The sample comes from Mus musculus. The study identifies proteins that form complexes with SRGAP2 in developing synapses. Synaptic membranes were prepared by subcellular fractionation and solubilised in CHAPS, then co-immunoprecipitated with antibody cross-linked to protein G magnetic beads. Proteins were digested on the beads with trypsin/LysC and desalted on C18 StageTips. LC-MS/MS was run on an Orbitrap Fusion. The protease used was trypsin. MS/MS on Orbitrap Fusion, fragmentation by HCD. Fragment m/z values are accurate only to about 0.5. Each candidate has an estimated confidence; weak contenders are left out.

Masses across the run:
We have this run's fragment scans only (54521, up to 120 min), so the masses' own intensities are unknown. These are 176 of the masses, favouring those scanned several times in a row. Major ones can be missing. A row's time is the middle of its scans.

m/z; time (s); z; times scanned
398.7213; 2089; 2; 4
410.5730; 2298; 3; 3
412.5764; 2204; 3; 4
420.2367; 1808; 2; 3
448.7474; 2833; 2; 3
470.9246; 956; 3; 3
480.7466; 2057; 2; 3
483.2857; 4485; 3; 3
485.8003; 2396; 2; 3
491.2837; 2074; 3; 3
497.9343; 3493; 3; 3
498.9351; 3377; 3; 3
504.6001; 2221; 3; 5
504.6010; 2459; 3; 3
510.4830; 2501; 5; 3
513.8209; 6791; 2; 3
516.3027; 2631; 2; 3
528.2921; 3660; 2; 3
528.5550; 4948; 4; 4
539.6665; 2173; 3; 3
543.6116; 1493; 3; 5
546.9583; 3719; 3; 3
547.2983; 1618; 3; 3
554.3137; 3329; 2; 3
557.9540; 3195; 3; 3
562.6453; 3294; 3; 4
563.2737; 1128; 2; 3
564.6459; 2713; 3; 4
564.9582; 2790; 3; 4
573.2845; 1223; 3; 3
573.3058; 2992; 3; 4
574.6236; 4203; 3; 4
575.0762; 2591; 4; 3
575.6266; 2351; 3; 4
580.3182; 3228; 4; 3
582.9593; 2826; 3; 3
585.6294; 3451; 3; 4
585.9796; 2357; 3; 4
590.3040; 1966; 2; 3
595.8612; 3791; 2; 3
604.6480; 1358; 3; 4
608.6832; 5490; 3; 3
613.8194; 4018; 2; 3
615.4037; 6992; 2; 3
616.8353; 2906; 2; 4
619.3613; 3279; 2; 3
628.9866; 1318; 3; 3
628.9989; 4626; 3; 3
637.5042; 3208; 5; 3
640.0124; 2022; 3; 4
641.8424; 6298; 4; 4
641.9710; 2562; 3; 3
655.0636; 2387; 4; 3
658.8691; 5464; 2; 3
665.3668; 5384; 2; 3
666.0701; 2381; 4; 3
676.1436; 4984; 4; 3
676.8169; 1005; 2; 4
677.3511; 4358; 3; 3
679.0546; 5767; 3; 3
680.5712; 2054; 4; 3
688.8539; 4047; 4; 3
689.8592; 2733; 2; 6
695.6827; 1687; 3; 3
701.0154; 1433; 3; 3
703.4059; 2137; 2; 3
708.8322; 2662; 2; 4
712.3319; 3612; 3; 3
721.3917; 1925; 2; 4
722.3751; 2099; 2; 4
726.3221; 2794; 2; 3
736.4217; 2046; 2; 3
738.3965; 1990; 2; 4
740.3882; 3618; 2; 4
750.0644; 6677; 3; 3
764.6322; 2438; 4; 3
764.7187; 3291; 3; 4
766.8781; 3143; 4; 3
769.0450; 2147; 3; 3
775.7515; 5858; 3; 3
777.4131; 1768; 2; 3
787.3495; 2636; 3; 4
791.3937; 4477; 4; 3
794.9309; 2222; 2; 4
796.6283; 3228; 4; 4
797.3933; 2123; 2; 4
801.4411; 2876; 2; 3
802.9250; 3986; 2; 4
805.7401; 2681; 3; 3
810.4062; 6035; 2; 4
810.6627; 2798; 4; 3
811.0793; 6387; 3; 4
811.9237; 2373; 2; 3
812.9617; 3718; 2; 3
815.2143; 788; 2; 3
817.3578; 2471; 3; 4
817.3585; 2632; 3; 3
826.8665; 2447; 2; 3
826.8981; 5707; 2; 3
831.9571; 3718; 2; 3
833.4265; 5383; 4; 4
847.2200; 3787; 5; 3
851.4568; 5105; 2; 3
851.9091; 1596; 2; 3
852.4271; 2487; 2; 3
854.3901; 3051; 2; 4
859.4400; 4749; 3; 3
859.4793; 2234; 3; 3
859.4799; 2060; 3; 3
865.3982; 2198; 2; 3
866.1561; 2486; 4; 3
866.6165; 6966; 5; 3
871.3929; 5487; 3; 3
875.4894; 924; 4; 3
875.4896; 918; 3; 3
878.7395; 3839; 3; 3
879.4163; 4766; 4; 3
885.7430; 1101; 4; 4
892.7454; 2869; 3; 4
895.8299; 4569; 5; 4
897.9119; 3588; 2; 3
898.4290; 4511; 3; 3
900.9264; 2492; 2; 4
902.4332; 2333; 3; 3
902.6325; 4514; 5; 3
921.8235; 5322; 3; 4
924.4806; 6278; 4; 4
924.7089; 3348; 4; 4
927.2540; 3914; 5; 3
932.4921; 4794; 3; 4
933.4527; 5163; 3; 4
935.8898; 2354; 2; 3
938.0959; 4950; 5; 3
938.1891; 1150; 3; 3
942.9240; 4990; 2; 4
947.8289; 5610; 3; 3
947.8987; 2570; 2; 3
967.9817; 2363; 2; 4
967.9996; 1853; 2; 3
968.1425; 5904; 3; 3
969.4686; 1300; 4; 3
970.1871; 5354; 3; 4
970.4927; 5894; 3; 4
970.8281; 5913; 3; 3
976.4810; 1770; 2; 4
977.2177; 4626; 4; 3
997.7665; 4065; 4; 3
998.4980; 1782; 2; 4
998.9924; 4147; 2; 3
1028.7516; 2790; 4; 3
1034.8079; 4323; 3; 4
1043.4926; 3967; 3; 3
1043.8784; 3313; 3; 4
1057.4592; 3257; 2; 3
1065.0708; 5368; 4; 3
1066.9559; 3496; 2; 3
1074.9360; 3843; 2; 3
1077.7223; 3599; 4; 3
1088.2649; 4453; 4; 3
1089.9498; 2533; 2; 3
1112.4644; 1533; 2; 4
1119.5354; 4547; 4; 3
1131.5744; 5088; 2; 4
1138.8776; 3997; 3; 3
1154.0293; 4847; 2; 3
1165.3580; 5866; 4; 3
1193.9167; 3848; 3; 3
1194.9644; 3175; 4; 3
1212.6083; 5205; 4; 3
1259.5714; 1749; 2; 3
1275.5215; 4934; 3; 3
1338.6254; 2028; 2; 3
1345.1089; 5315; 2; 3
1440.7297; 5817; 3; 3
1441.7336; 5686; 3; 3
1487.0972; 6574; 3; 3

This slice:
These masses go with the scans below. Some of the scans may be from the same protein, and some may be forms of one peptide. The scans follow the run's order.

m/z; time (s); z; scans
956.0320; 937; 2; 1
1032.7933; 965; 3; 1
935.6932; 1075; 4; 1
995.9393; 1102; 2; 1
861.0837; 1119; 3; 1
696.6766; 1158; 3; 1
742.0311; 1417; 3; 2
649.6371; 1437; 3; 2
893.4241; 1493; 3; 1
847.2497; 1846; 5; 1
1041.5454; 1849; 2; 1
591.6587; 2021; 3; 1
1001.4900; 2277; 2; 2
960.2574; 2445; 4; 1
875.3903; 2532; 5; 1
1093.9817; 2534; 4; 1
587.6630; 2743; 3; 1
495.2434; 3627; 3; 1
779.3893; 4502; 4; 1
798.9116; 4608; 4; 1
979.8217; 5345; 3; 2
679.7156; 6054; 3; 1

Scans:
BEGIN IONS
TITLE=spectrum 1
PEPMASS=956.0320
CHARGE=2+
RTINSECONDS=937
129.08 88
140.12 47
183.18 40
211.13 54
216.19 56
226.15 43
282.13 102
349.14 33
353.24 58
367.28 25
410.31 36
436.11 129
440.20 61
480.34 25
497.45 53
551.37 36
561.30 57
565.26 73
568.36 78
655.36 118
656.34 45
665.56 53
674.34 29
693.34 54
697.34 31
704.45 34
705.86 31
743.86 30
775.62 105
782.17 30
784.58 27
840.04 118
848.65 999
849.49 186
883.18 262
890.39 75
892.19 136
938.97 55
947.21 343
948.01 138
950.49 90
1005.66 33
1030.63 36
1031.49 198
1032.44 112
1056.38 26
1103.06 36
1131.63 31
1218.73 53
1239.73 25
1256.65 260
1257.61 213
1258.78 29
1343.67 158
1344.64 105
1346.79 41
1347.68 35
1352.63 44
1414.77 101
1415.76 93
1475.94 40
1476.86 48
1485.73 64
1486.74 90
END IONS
Peak labels: 349.14 is y3 | 436.11 is y4 | 565.26 is y5 | 693.34 is y6 | 1031.49 is y10 | 1256.65 is y12 | 1343.67 is y13 | 1414.77 is y14 | 1485.73 is y15 | 848.65 is y17^2 | 216.19 is b2 | 568.36 is b6 | 655.36 is b7 | 1218.73 is b13 | 1346.79 is b14 | 1475.94 is b15 | 883.18 is b18^2 | 129.08 is y1-18 | 480.34 is b5-17 | 551.37 is b6-17 | 947.21 is p-18^2 | 656.34 is b7+i | 1032.44 is y10+i | 1257.61 is y12+i | 1344.64 is y13+i | 1347.68 is b14+i | 1415.76 is y14+i
Possible identities: {"SKPLAASPKPGALKESSDK": "secure, 99%"}
Protein: Microtubule-associated protein 1B (Map1b, P14873)

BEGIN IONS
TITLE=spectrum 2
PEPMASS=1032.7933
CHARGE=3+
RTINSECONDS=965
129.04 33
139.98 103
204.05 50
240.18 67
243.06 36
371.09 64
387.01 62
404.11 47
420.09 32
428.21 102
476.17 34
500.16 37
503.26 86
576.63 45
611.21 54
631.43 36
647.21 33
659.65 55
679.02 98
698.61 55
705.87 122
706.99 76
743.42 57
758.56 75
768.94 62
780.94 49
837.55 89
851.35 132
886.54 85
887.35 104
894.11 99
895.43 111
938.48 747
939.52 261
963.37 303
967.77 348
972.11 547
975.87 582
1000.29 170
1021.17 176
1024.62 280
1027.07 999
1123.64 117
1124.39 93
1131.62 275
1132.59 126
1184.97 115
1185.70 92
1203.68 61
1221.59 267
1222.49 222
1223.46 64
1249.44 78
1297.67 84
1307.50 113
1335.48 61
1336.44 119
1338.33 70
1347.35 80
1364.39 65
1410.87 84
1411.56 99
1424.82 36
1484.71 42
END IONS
Peak labels: 404.11 is y3 | 503.26 is y4 | 631.43 is y5 | 851.35 is y7 | 1221.59 is y11 | 611.21 is y11^2 | 1336.44 is y12 | 780.94 is y14^2 | 895.43 is y17^2 | 1184.97 is y23^2 | 243.06 is b2 | 371.09 is b3 | 428.21 is b4 | 1307.50 is b14 | 1364.39 is b15 | 768.94 is b17^2 | 837.55 is b18^2 | 938.48 is b20^2 | 1123.64 is b24^2 | 1297.67 is b27^2 | 1347.35 is b28^2 | 1411.56 is b29^2 | 129.04 is y1-18 | 1203.68 is y11-18 | 886.54 is y17-18^2 | 1027.07 is p-18^3 | 1222.49 is y11+i
Possible identities: {"(ac)-AEQGAGGDGHRGGDGATHSDPASDGYKVQEK": "secure, 99%"}
Protein: Ensconsin (Map7, O88735)

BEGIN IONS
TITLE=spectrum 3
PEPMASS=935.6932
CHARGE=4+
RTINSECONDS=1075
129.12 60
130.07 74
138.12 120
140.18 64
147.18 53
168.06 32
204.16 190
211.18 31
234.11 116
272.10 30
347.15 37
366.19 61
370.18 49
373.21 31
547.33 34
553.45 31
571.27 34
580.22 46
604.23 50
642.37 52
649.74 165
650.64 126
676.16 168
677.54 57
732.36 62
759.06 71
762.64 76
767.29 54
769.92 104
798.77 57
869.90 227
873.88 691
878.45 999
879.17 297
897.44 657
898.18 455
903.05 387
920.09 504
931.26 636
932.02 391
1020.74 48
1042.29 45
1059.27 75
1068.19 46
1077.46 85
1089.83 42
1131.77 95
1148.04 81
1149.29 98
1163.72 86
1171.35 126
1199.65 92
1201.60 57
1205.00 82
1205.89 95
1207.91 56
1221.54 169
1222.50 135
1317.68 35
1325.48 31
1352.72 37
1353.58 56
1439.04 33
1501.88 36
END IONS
Peak labels: nothing assigned
Possible identities: unknown

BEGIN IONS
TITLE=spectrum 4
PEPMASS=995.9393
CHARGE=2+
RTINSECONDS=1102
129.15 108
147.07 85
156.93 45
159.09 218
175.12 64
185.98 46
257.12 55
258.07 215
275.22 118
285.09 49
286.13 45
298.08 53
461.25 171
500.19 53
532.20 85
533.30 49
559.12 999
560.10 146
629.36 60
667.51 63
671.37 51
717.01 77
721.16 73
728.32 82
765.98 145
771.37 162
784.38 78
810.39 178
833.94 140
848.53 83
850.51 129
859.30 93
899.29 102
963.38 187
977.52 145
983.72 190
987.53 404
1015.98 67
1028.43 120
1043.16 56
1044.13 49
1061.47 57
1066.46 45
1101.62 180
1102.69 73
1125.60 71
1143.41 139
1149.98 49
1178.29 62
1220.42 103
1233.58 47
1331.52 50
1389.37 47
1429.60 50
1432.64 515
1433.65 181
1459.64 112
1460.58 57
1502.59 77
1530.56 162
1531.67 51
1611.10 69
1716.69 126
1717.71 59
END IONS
Peak labels: 147.07 is y1 | 275.22 is y2 | 461.25 is y3 | 532.20 is y4 | 848.53 is y7 | 963.38 is y8 | 1220.42 is y10 | 1432.64 is y12 | 717.01 is y12^2 | 559.12 is b5 | 771.37 is b7 | 899.29 is b8 | 1028.43 is b9 | 1143.41 is b10 | 1331.52 is b12 | 1459.64 is b13 | 1530.56 is b14 | 1716.69 is b15 | 257.12 is y2-18 | 1125.60 is b10-18 | 1502.59 is a14 | 129.15 is a1 or y1-18 | 258.07 is a2 or y2-17 | 159.09 is immonium W | 560.10 is b5+i | 1433.65 is y12+i | 1460.58 is b13+i | 1531.67 is b14+i | 1717.71 is b15+i
Possible identities: {"REGTDPDQEDSTQAWQK": "secure, 99%"}
Protein: Capping protein, Arp2/3 and myosin-I linker protein 3 (Carmil3, Q3UFQ8)

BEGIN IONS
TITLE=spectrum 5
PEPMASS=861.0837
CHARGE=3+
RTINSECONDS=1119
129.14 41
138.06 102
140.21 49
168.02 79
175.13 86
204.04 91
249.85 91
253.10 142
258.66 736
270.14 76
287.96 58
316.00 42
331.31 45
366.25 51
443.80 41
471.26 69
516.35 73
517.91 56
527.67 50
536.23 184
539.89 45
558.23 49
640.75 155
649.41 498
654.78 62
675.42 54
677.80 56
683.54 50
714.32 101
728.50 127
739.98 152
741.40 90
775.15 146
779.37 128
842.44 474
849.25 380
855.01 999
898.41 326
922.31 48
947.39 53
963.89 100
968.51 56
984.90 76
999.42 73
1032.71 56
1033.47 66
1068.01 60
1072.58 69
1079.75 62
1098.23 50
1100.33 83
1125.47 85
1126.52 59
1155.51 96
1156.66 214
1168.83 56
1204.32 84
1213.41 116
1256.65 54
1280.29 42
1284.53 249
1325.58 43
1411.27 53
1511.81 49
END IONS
Peak labels: 175.13 is y1 | 331.31 is y2 | 516.35 is y4 | 258.66 is y4^2 | 443.80 is y8^2 | 536.23 is y10^2 | 649.41 is y12^2 | 842.44 is y15^2 | 963.89 is y17^2 | 1100.33 is y20^2 | 1156.66 is y21^2 | 270.14 is b2 | 898.41 is b8 | 1155.51 is b10 | 1284.53 is b11 | 1033.47 is b19^2 | 1204.32 is b22^2 | 253.10 is b2-17 | 366.25 is b3-17 | 640.75 is y12-17^2 or y12-18^2 | 714.32 is y6-18 or y13^2 | 855.01 is p-18^3
Possible identities: {"LRLGSQQDQEEPEGQGPTDQGRR": "secure, 99%"}
Protein: Capping protein, Arp2/3 and myosin-I linker protein 3 (Carmil3, Q3UFQ8)

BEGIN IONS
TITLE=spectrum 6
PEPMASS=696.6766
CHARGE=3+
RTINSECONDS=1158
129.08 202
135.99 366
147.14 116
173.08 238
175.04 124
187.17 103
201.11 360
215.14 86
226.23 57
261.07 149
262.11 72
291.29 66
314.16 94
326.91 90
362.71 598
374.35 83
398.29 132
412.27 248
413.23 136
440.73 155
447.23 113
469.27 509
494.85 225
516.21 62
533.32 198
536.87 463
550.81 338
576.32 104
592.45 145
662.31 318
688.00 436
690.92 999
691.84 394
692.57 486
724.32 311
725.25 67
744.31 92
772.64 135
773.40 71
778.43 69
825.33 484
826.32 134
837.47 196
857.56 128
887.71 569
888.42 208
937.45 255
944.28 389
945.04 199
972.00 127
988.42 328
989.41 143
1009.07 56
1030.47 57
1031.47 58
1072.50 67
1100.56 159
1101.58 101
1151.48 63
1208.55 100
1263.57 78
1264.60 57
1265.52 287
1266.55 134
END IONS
Peak labels: 175.04 is y1 | 533.32 is y4 | 662.31 is y5 | 825.33 is y6 | 988.42 is y7 | 494.85 is y7^2 | 1151.48 is y8 | 576.32 is y8^2 | 1208.55 is y9 | 1265.52 is y10 | 215.14 is b2 | 724.32 is b6 | 362.71 is b6^2 | 412.27 is b7^2 | 440.73 is b8^2 | 469.27 is b9^2 | 1100.56 is b10 | 550.81 is b10^2 | 1263.57 is b11 | 778.43 is b13^2 | 516.21 is y4-17 | 187.17 is a2 | 1072.50 is a10 | 937.45 is b9 or y15^2 | 690.92 is p-18^3 | 135.99 is immonium Y | 725.25 is b6+i | 826.32 is y6+i | 989.41 is y7+i | 1101.58 is b10+i | 1264.60 is b11+i | 1266.55 is y10+i
Possible identities: {"TIRTHDVGGYYYEKTER": "secure, 99%"}
Protein: Microtubule-associated protein 1B (Map1b, P14873)

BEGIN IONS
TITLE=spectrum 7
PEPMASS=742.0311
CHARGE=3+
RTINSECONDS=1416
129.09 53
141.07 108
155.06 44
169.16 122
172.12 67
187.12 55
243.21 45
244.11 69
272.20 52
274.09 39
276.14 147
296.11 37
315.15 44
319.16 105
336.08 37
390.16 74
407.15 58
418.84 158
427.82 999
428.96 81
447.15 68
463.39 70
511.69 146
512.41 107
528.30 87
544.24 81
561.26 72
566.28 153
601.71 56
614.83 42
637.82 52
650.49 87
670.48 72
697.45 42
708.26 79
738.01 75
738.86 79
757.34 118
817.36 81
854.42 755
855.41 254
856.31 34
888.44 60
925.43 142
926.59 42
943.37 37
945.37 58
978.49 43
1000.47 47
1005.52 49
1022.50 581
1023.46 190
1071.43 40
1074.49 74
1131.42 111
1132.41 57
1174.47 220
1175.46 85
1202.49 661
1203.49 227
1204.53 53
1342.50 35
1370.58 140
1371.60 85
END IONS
Peak labels: 272.20 is y2 | 528.30 is y4 | 757.34 is y7 | 854.42 is y8 | 427.82 is y8^2 | 925.43 is y9 | 463.39 is y9^2 | 1022.50 is y10 | 511.69 is y10^2 | 817.36 is b7 | 888.44 is b8 | 945.37 is b9 | 1074.49 is b10 | 1131.42 is b11 | 566.28 is b11^2 | 1202.49 is b12 | 601.71 is b12^2 | 650.49 is b13^2 | 1370.58 is b14 | 1005.52 is y10-17 | 1174.47 is a12 | 855.41 is y8+i | 926.59 is y9+i | 1023.46 is y10+i | 1132.41 is b11+i | 1203.49 is b12+i | 1371.60 is b14+i
Possible identities: {"MGTERLEAGEGAPAPGTAQQPR": "secure, 99%"}
Protein: Capping protein, Arp2/3 and myosin-I linker protein 3 (Carmil3, Q3UFQ8)

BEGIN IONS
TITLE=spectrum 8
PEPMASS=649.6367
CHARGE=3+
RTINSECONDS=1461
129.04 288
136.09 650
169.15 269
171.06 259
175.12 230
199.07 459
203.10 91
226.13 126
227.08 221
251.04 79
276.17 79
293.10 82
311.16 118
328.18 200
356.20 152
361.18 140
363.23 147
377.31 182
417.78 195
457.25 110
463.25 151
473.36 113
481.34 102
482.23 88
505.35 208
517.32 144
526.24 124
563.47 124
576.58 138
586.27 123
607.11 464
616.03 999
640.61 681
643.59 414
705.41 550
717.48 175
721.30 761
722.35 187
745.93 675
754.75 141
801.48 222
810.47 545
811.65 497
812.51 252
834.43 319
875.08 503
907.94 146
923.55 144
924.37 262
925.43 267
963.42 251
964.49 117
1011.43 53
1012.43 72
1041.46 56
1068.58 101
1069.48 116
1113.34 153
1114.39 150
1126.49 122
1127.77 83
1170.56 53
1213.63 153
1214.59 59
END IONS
Peak labels: 175.12 is y1 | 276.17 is y2 | 377.31 is y3 | 505.35 is y4 | 721.30 is y6 | 361.18 is y6^2 | 834.43 is y7 | 417.78 is y7^2 | 963.42 is y8 | 1126.49 is y9 | 1213.63 is y10 | 607.11 is y10^2 | 717.48 is y12^2 | 745.93 is y13^2 | 810.47 is y14^2 | 875.08 is y15^2 | 923.55 is y16^2 | 616.03 is y16^3 | 199.07 is b2 | 328.18 is b3 | 457.25 is b4 | 1113.34 is b10 | 801.48 is y14-18^2 | 171.06 is a2 | 643.59 is p-18^3 | 136.09 is immonium Y | 722.35 is y6+i | 964.49 is y8+i | 1214.59 is y10+i
Possible identities: {"TPEEGGYSYEISEKTTR": "secure, 99%"}
Protein: Microtubule-associated protein 1B (Map1b, P14873)

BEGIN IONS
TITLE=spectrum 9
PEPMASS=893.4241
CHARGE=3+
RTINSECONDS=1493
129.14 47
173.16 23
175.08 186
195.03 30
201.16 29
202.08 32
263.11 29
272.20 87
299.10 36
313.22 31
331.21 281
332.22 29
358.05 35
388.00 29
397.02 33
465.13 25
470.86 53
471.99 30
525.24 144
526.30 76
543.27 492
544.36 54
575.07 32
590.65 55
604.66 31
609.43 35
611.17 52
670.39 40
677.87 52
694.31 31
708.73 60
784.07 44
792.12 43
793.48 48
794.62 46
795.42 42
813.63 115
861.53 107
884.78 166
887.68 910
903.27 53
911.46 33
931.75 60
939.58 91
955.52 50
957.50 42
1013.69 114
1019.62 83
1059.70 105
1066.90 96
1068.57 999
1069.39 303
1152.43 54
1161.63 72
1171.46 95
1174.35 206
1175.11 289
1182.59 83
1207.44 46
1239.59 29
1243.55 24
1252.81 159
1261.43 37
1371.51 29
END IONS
Peak labels: 175.08 is y1 | 331.21 is y2 | 543.27 is y4 | 272.20 is y4^2 | 1239.59 is y22^2 | 202.08 is b2 | 1171.46 is b10 | 813.63 is b15^2 | 1174.35 is b22^2 | 1252.81 is b23^2 | 313.22 is y2-18 | 525.24 is y4-18 | 861.53 is b16-18^2 | 1243.55 is b23-18^2 | 1059.70 is b20-18^2 or y20-17^2 | 887.68 is p-18^3
Possible identities: {"SNRWSWGSPLHGSSSIHSGDPDRR": "probable, 90%"}
Protein: Ensconsin (Map7, O88735)

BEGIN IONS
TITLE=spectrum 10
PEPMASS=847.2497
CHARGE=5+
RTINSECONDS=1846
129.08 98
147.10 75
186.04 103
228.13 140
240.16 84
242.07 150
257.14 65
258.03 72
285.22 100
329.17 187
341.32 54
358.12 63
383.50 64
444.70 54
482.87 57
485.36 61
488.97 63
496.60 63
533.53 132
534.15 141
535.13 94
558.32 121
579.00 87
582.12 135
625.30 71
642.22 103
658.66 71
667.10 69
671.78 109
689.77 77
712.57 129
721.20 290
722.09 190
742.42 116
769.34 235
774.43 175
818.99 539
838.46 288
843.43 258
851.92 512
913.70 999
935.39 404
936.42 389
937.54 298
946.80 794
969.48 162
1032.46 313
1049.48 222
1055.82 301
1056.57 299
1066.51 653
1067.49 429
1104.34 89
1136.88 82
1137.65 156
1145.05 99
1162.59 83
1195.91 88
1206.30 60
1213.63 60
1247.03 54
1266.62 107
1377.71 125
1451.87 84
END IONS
Peak labels: 147.10 is y1 | 186.04 is y3^2 | 712.57 is y6 | 769.34 is y7 | 969.48 is y9 | 1066.51 is y10 | 1137.65 is y11 | 1266.62 is y12 | 658.66 is y19^3 | 488.97 is b8^2 | 1451.87 is b13 | 721.20 is b19^3 | 818.99 is b22^3 | 851.92 is b23^3 | 913.70 is b25^3 | 946.80 is b26^3 | 1032.46 is b28^3 | 1055.82 is b29^3 | 129.08 is y1-18 | 1049.48 is y10-17 | 1377.71 is y38^3 or y13-17 | 843.43 is p-18^5 | 1067.49 is y10+i
Possible identities: {"THRTNRPLPPPPSQRPAEQPPVVGQVQEAPSIGLNNSHK selected as M+1": "favoured, 75%", "THRTNRPLPPPPSQRPAEQ(deam)PPVVGQVQEAPSIGLNNSHK": "outside chance, 5%"}
The extra dalton could be deamidation or an isotope peak.
Protein: Rho GTPase-activating protein 32 (Arhgap32, Q811P8), if the peptide is right

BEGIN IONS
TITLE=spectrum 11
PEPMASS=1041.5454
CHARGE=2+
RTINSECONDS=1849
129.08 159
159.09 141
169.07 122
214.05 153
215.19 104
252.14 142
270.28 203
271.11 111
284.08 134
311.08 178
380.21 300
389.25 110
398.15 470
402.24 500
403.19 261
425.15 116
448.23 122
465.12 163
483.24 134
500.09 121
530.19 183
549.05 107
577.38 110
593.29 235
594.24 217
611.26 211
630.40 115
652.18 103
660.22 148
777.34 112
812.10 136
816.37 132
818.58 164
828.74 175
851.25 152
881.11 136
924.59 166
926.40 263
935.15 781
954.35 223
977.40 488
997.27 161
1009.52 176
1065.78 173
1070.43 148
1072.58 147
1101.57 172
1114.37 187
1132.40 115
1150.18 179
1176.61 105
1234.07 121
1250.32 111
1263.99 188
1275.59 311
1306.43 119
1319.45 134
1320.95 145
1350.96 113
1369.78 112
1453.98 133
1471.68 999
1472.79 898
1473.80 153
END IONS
Peak labels: 402.24 is y4 | 530.19 is y5 | 1101.57 is y11 | 1275.59 is y13 | 1471.68 is y15 | 935.15 is y19^2 | 214.05 is b2 | 311.08 is b3 | 483.24 is b5 | 611.26 is b6 | 129.08 is y1-18 | 926.40 is y9-17 | 465.12 is b5-18 | 593.29 is b6-18 | 1472.79 is y15+i
Possible identities: {"VNPATQPVSSSAQATLQPGTK": "probable, 90%"}
Protein: Neuron navigator 2 (Nav2, V9GXT3)

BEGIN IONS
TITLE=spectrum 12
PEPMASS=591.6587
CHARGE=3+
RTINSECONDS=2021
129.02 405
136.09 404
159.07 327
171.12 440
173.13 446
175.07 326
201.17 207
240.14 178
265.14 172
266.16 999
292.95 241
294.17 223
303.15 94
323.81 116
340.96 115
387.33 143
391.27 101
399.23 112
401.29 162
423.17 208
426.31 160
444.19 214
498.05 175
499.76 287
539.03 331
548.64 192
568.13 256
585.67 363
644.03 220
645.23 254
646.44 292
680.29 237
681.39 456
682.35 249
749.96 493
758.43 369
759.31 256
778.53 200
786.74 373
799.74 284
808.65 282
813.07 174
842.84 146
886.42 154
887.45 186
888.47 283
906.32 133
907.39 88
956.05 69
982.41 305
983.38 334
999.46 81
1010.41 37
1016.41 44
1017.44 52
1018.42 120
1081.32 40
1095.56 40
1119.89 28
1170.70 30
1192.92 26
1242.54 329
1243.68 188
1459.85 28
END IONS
Peak labels: 175.07 is y1 | 266.16 is y4^2 | 646.44 is y5 | 323.81 is y5^2 | 887.45 is y7 | 1016.41 is y8 | 758.43 is y12^2 | 539.03 is y13^3 | 568.13 is y14^3 | 159.07 is b2 | 387.33 is b4 | 886.42 is b8 | 999.46 is b9 | 1242.54 is b11 | 426.31 is y3-18 | 240.14 is b3-18 | 444.19 is y3 or y7^2 | 799.74 is b14^2 or y13-17^2 | 585.67 is p-18^3 | 1243.68 is b11+i
Possible identities: {"ASVELTRELQDSIRR": "secure, 99%"}
Protein: Capping protein, Arp2/3 and myosin-I linker protein 3 (Carmil3, Q3UFQ8)

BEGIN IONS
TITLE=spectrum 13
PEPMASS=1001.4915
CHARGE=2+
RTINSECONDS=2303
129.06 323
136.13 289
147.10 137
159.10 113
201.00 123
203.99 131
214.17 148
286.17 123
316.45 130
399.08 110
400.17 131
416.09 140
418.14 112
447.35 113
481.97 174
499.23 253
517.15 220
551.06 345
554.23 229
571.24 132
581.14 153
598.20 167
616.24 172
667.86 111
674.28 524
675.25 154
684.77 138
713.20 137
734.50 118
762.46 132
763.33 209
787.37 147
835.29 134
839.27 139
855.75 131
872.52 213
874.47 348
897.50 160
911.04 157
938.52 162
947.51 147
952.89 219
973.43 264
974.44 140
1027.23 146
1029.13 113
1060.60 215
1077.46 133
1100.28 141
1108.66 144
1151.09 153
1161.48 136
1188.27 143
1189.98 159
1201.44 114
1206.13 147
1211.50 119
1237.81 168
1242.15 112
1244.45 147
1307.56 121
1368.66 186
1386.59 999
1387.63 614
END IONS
Peak labels: 147.10 is y1 | 203.99 is y2 | 674.28 is y7 | 787.37 is y8 | 874.47 is y9 | 973.43 is y10 | 1386.59 is y14 | 214.17 is b2 | 416.09 is b4 | 517.15 is b5 | 616.24 is b6 | 713.20 is b7 | 129.06 is y1-18 | 1368.66 is y14-18 | 399.08 is b4-17 | 499.23 is b5-18 | 598.20 is b6-18 | 675.25 is y7+i | 974.44 is y10+i | 1387.63 is y14+i
Possible identities: {"VNSDTVPTNTVSLPSGDNGK": "secure, 99%"}
Protein: Teneurin-3 (Tenm3, Q9WTS6)

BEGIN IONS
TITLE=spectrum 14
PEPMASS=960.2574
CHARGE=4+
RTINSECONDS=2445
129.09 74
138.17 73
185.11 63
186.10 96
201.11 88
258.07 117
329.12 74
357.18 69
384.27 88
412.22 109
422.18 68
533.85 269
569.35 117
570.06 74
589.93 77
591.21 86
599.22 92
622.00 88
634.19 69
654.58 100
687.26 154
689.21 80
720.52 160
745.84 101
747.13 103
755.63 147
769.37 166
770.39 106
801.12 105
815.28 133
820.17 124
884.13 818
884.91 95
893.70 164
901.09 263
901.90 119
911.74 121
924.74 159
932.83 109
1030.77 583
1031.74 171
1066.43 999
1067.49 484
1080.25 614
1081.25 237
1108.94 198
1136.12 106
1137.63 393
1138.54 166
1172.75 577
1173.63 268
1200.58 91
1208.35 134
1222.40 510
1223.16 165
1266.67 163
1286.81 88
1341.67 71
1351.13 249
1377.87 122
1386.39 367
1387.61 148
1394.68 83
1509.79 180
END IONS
Peak labels: 186.10 is y3^2 | 599.22 is y5 | 357.18 is y6^2 | 769.37 is y7 | 1066.43 is y10 | 533.85 is y10^2 | 1137.63 is y11 | 569.35 is y11^2 | 1266.67 is y12 | 634.19 is y12^2 | 1394.68 is y13 | 1200.58 is y23^2 | 1208.35 is y34^3 | 1341.67 is b12 | 1509.79 is b14 | 755.63 is b14^2 | 820.17 is b15^2 | 884.13 is b16^2 | 654.58 is b18^3 | 1030.77 is b19^2 | 1080.25 is b20^2 | 1108.94 is b21^2 | 1172.75 is b22^2 | 1222.40 is b23^2 | 815.28 is b23^3 | 1351.13 is b25^2 | 901.09 is b25^3 | 1386.39 is b26^2 | 924.74 is b26^3 | 129.09 is y1-18 | 770.39 is y7+i | 1067.49 is y10+i | 1138.54 is y11+i
Possible identities: {"TNRPLPPPPSQRPAEQPPVVGQVQEAPSIGLNNSHK selected as M+1": "outside chance, 30%", "TNRPLPPPPSQRPAEQPPVVGQ(deam)VQEAPSIGLNNSHK": "outside chance, 15%", "TNRPLPPPPSQRPAEQ(deam)PPVVGQVQEAPSIGLNNSHK": "outside chance, 10%", "TN(deam)RPLPPPPSQRPAEQPPVVGQVQEAPSIGLNNSHK": "outside chance, 10%"}
Protein: Rho GTPase-activating protein 32 (Arhgap32, Q811P8), if the peptide is right

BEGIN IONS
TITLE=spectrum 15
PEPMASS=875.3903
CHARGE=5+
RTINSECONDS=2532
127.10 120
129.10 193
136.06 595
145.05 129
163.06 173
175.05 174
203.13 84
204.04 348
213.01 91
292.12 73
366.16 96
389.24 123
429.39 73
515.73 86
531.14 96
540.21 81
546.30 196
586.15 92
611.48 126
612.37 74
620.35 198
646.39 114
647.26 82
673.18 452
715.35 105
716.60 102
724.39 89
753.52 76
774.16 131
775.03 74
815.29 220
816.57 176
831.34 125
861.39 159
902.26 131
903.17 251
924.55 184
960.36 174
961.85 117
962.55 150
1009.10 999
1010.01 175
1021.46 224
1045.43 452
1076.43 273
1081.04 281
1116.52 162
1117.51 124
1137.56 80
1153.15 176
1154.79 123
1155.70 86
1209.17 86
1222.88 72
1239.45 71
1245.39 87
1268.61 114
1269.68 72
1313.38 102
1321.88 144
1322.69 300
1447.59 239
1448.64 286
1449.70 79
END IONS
Peak labels: 175.05 is y1 | 389.24 is y3 | 646.39 is y5 | 861.39 is y7 | 1268.61 is y10 | 960.36 is y15^2 | 1009.10 is y16^2 | 1081.04 is y18^2 | 1116.52 is y19^2 | 1209.17 is y21^2 | 1321.88 is y23^2 | 924.55 is y24^3 | 1021.46 is y26^3 | 1045.43 is y27^3 | 1137.56 is y29^3 | 203.13 is b2 | 546.30 is b6 | 815.29 is b9 | 1076.43 is b11 | 1239.45 is b12 | 620.35 is b12^2 | 136.06 is immonium Y | 1269.68 is y10+i
Possible identities: {"DSGGKTPGDFNYAYQKPENAAGSPDEEDYDYESQEKTIR selected as M+1": "secure, 98%"}
Protein: Microtubule-associated protein 1B (Map1b, P14873)

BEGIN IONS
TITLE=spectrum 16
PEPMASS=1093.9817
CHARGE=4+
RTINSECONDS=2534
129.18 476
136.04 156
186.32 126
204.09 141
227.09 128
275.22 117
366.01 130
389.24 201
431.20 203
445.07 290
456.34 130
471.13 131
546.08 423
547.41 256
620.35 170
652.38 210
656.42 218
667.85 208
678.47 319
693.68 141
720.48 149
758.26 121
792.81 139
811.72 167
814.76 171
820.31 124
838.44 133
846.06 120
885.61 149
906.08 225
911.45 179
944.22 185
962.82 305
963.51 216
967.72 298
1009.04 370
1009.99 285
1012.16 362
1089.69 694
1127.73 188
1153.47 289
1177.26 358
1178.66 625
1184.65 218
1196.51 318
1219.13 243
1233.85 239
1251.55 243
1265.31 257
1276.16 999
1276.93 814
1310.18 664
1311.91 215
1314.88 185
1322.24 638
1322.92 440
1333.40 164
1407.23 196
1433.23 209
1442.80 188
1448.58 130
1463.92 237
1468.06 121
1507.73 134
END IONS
Peak labels: 389.24 is y3 | 431.20 is y7^2 | 1153.47 is y9 | 838.44 is y13^2 | 1009.04 is y16^2 | 1322.24 is y23^2 | 445.07 is b5 | 546.08 is b6 | 620.35 is b12^2 | 1178.66 is b23^2 | 1251.55 is y10-17 | 944.22 is b10-18 | 1276.16 is y33^3 or b25-17^2 | 1310.18 is y34^3 or b13 | 136.04 is immonium Y
Possible identities: {"DSGGKTPGDFNYAYQKPENAAGSPDEEDYDYESQEKTIR selected as M+1": "favoured, 70%", "DSGGKTPGDFNYAYQKPEN(deam)AAGSPDEEDYDYESQEKTIR": "outside chance, 5%"}
Protein: Microtubule-associated protein 1B (Map1b, P14873), if the peptide is right

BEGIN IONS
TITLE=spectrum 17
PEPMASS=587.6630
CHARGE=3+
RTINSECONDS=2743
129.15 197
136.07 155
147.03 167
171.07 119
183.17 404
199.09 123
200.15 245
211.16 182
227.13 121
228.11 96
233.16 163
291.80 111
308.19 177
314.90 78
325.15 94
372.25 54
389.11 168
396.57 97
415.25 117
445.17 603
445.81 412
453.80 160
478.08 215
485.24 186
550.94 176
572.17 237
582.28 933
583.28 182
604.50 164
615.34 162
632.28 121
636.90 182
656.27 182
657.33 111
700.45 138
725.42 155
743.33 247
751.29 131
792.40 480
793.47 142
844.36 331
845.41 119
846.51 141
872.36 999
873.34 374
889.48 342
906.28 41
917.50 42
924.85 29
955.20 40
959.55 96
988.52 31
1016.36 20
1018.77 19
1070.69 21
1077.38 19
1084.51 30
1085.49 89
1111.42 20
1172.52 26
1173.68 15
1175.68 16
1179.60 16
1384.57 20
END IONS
Peak labels: 147.03 is y1 | 485.24 is y4 | 582.28 is y5 | 291.80 is y5^2 | 792.40 is y7 | 889.48 is y8 | 445.17 is y8^2 | 233.16 is b2 | 389.11 is b3 | 656.27 is b6 | 743.33 is b7 | 372.25 is b7^2 | 872.36 is b8 | 1179.60 is b11 | 583.28 is y5+i | 793.47 is y7+i | 873.34 is b8+i
Possible identities: {"TMRPGLSEPPLPPLQK": "secure, 99%"}
Protein: Capping protein, Arp2/3 and myosin-I linker protein 3 (Carmil3, Q3UFQ8)

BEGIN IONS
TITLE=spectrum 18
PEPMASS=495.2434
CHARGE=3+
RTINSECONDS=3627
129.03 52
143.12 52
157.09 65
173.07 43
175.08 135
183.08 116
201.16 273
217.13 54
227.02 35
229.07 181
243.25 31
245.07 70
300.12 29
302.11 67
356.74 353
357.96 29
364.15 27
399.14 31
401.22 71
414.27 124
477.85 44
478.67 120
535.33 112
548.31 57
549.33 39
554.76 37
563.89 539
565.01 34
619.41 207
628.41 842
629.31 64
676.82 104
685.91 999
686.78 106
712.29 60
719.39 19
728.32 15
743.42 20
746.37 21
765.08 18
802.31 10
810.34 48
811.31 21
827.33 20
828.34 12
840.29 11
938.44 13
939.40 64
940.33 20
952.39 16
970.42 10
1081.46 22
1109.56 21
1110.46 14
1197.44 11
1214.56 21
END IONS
Peak labels: 175.08 is y1 | 712.29 is y5 | 356.74 is y5^2 | 827.33 is y6 | 414.27 is y6^2 | 478.67 is y7^2 | 535.33 is y8^2 | 563.89 is y9^2 | 628.41 is y10^2 | 685.91 is y11^2 | 229.07 is b2 | 157.09 is y1-18 | 401.22 is y3-17 | 548.31 is y4-17 | 810.34 is y6-17 | 939.40 is y7-17 | 1109.56 is y9-17 | 554.76 is y9-18^2 | 619.41 is y10-18^2 | 676.82 is y11-18^2 | 201.16 is a2 | 811.31 is y6-17+i | 828.34 is y6+i | 940.33 is y7-17+i | 1110.46 is y9-17+i
Possible identities: {"LDEGLEDFFSRR": "secure, 99%"}
Protein: Capping protein, Arp2/3 and myosin-I linker protein 3 (Carmil3, Q3UFQ8)

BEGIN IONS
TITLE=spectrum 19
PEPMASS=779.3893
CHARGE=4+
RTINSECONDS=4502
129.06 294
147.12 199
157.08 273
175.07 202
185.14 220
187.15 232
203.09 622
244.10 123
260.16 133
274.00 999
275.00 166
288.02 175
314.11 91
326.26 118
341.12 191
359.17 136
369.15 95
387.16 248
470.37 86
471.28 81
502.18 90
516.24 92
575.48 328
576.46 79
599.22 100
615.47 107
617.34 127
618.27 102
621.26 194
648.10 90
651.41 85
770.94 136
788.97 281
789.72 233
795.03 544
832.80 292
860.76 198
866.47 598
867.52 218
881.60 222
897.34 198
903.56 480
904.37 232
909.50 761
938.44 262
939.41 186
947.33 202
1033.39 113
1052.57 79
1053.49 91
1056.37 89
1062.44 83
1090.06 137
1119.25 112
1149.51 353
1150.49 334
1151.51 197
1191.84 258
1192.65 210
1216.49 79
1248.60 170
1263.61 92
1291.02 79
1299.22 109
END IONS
Peak labels: nothing assigned
Possible identities: no peptide assigned

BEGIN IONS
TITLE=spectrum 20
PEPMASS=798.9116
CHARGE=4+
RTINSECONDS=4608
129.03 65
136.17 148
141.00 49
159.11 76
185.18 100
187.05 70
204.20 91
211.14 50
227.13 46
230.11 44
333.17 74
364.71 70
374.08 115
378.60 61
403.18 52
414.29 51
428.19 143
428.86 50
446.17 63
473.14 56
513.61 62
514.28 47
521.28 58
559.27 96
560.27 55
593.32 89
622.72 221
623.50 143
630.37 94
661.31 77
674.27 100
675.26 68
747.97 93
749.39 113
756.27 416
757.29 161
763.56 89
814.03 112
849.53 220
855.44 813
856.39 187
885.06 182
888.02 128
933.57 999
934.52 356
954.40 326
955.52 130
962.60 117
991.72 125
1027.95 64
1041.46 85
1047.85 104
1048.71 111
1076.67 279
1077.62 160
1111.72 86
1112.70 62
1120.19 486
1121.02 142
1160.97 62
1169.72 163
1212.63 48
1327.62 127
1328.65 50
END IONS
Peak labels: 204.20 is y2 | 333.17 is y3 | 446.17 is y4 | 559.27 is y5 | 630.37 is y6 | 749.39 is y14^2 | 814.03 is y15^2 | 849.53 is y16^2 | 885.06 is y17^2 | 933.57 is y18^2 | 622.72 is y18^3 | 661.31 is y19^3 | 1047.85 is y20^2 | 1076.67 is y21^2 | 1120.19 is y22^2 | 1169.72 is y23^2 | 593.32 is b5 | 756.27 is b6 | 378.60 is b6^2 | 855.44 is b7 | 954.40 is b8 | 1041.46 is b9 | 521.28 is b9^2 | 1212.63 is b11 | 1327.62 is b12 | 187.05 is y2-17 | 428.19 is b7^2 or y4-18 | 136.17 is immonium Y | 757.29 is b6+i | 856.39 is b7+i | 955.52 is b8+i | 1328.65 is b12+i
Possible identities: {"VRSSYYVVSGNDPAAEEPSRAVLDALLEGK": "secure, 99%"}
Protein: Microtubule-associated protein 1B (Map1b, P14873)

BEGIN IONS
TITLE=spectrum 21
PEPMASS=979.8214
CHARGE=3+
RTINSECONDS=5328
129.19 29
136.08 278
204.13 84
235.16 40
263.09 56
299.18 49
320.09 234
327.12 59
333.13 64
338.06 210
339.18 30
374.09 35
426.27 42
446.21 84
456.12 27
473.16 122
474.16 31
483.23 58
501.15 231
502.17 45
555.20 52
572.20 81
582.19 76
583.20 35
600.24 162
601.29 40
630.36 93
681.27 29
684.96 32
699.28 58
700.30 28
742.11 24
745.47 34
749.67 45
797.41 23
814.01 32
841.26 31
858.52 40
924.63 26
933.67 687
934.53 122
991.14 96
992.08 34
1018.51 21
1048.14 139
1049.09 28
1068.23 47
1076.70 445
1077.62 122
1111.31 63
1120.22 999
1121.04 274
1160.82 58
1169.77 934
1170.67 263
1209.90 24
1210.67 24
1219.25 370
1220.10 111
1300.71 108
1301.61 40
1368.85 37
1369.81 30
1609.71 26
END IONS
Relative to scan 20, the neutral mass is about 255.17 Da lighter. The peaks in common include scan 20's y6, y14^2, y15^2, y18^2, y20^2, y21^2, y22^2 and y23^2. Moved by the same mass: scan 20's b5 to 338.06 (b3 here), b6 to 501.15 (b4 here), b7 to 600.24 (b5 here), b8 to 699.28 (b6 here).
Peak labels: 204.13 is y2 | 333.13 is y3 | 446.21 is y4 | 630.36 is y6 | 745.47 is y7 | 858.52 is y8 | 1368.85 is y13 | 684.96 is y13^2 | 749.67 is y14^2 | 814.01 is y15^2 | 933.67 is y18^2 | 1048.14 is y20^2 | 1076.70 is y21^2 | 1120.22 is y22^2 | 1169.77 is y23^2 | 1219.25 is y24^2 | 1300.71 is y25^2 | 338.06 is b3 | 501.15 is b4 | 600.24 is b5 | 699.28 is b6 | 924.63 is y18-18^2 | 320.09 is b3-18 | 483.23 is b4-18 | 582.19 is b5-18 | 681.27 is b6-18 | 473.16 is a4 | 572.20 is a5 | 991.14 is y19^2 or b19^2 | 136.08 is immonium Y | 502.17 is b4+i | 583.20 is b5-18+i | 601.29 is b5+i | 700.30 is b6+i | 1369.81 is y13+i
Possible identities: {"SSYYVVSGNDPAAEEPSRAVLDALLEGK": "secure, 99%"}
Protein: Microtubule-associated protein 1B (Map1b, P14873)

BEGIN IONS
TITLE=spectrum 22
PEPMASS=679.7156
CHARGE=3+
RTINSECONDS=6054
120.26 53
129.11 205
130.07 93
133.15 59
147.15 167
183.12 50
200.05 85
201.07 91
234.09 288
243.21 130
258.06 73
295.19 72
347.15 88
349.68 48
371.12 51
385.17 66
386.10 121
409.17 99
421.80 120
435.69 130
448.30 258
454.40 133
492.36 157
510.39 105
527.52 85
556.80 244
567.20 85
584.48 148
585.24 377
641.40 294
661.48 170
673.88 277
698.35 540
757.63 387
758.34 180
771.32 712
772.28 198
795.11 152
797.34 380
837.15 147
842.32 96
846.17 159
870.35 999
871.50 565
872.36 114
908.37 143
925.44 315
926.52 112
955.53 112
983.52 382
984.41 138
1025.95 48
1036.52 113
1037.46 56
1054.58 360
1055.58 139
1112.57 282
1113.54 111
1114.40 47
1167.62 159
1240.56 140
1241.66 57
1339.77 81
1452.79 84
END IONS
Peak labels: 147.15 is y1 | 234.09 is y2 | 347.15 is y3 | 448.30 is y4 | 585.24 is y5 | 698.35 is y6 | 349.68 is y6^2 | 797.34 is y7 | 925.44 is y8 | 1054.58 is y9 | 1167.62 is y10 | 584.48 is y10^2 | 641.40 is y17^3 | 385.17 is b3 | 771.32 is b7 | 386.10 is b7^2 | 870.35 is b8 | 435.69 is b8^2 | 983.52 is b9 | 492.36 is b9^2 | 1112.57 is b10 | 556.80 is b10^2 | 1240.56 is b11 | 1339.77 is b12 | 1452.79 is b13 | 846.17 is b15^2 | 129.11 is y1-18 | 567.20 is y5-18 | 908.37 is y8-17 | 1036.52 is y9-18 | 661.48 is b12-18^2 | 837.15 is b15-18^2 | 201.07 is a2 | 673.88 is p-18^3 | 772.28 is b7+i | 871.50 is b8+i | 926.52 is y8+i | 984.41 is b9+i | 1055.58 is y9+i | 1113.54 is b10+i | 1241.66 is b11+i
Possible identities: {"DLRLGSEVLEQVLHTLSK": "secure, 99%"}
Protein: Capping protein, Arp2/3 and myosin-I linker protein 3 (Carmil3, Q3UFQ8)

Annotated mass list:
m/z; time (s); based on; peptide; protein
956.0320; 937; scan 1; SKPLAASPKPGALKESSDK; Map1b
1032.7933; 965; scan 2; (ac)-AEQGAGGDGHRGGDGATHSDPASDGYKVQEK; Map7
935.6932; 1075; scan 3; unassigned; -
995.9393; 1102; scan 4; REGTDPDQEDSTQAWQK; Carmil3
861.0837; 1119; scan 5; LRLGSQQDQEEPEGQGPTDQGRR; Carmil3
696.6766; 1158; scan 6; TIRTHDVGGYYYEKTER; Map1b
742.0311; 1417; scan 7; MGTERLEAGEGAPAPGTAQQPR; Carmil3
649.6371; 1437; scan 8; TPEEGGYSYEISEKTTR; Map1b
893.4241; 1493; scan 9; SNRWSWGSPLHGSSSIHSGDPDRR; Map7
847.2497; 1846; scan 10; THRTNRPLPPPPSQRPAEQPPVVGQVQEAPSIGLNNSHK selected as M+1 (uncertain); Arhgap32, if the peptide is right
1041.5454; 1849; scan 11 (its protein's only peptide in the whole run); VNPATQPVSSSAQATLQPGTK; Nav2 (rests on one peptide)
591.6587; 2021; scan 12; ASVELTRELQDSIRR; Carmil3
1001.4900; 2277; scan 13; VNSDTVPTNTVSLPSGDNGK; Tenm3
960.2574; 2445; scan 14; TNRPLPPPPSQRPAEQPPVVGQVQEAPSIGLNNSHK selected as M+1 (only a guess); Arhgap32, if the peptide is right
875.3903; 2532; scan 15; DSGGKTPGDFNYAYQKPENAAGSPDEEDYDYESQEKTIR selected as M+1; Map1b
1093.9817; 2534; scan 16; DSGGKTPGDFNYAYQKPENAAGSPDEEDYDYESQEKTIR selected as M+1 (uncertain); Map1b, if the peptide is right
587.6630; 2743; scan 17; TMRPGLSEPPLPPLQK; Carmil3
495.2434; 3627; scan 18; LDEGLEDFFSRR; Carmil3
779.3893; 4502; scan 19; unassigned; -
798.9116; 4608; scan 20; VRSSYYVVSGNDPAAEEPSRAVLDALLEGK; Map1b
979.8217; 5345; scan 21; SSYYVVSGNDPAAEEPSRAVLDALLEGK; Map1b
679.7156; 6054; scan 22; DLRLGSEVLEQVLHTLSK; Carmil3

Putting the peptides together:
- Scans 1, 6, 8, 15, 20 and 21: 6 peptides of Microtubule-associated protein 1B (Map1b, P14873). These scans cover residues 1855-1907, 1945-1961, 2261-2279 and 2376-2405 of its 2464 residues. Scan 16 may belong here too.
- Scans 2 and 9: 2 peptides of Ensconsin (Map7, O88735). These scans cover residues 2-32 and 157-180 of its 730 residues.
- Scans 4, 5, 7, 12, 17, 18 and 22: 7 peptides of Capping protein, Arp2/3 and myosin-I linker protein 3 (Carmil3, Q3UFQ8). These scans cover residues 4-18, 224-241, 1008-1019, 1033-1048, 1131-1152, 1174-1190 and 1313-1335 of its 1375 residues.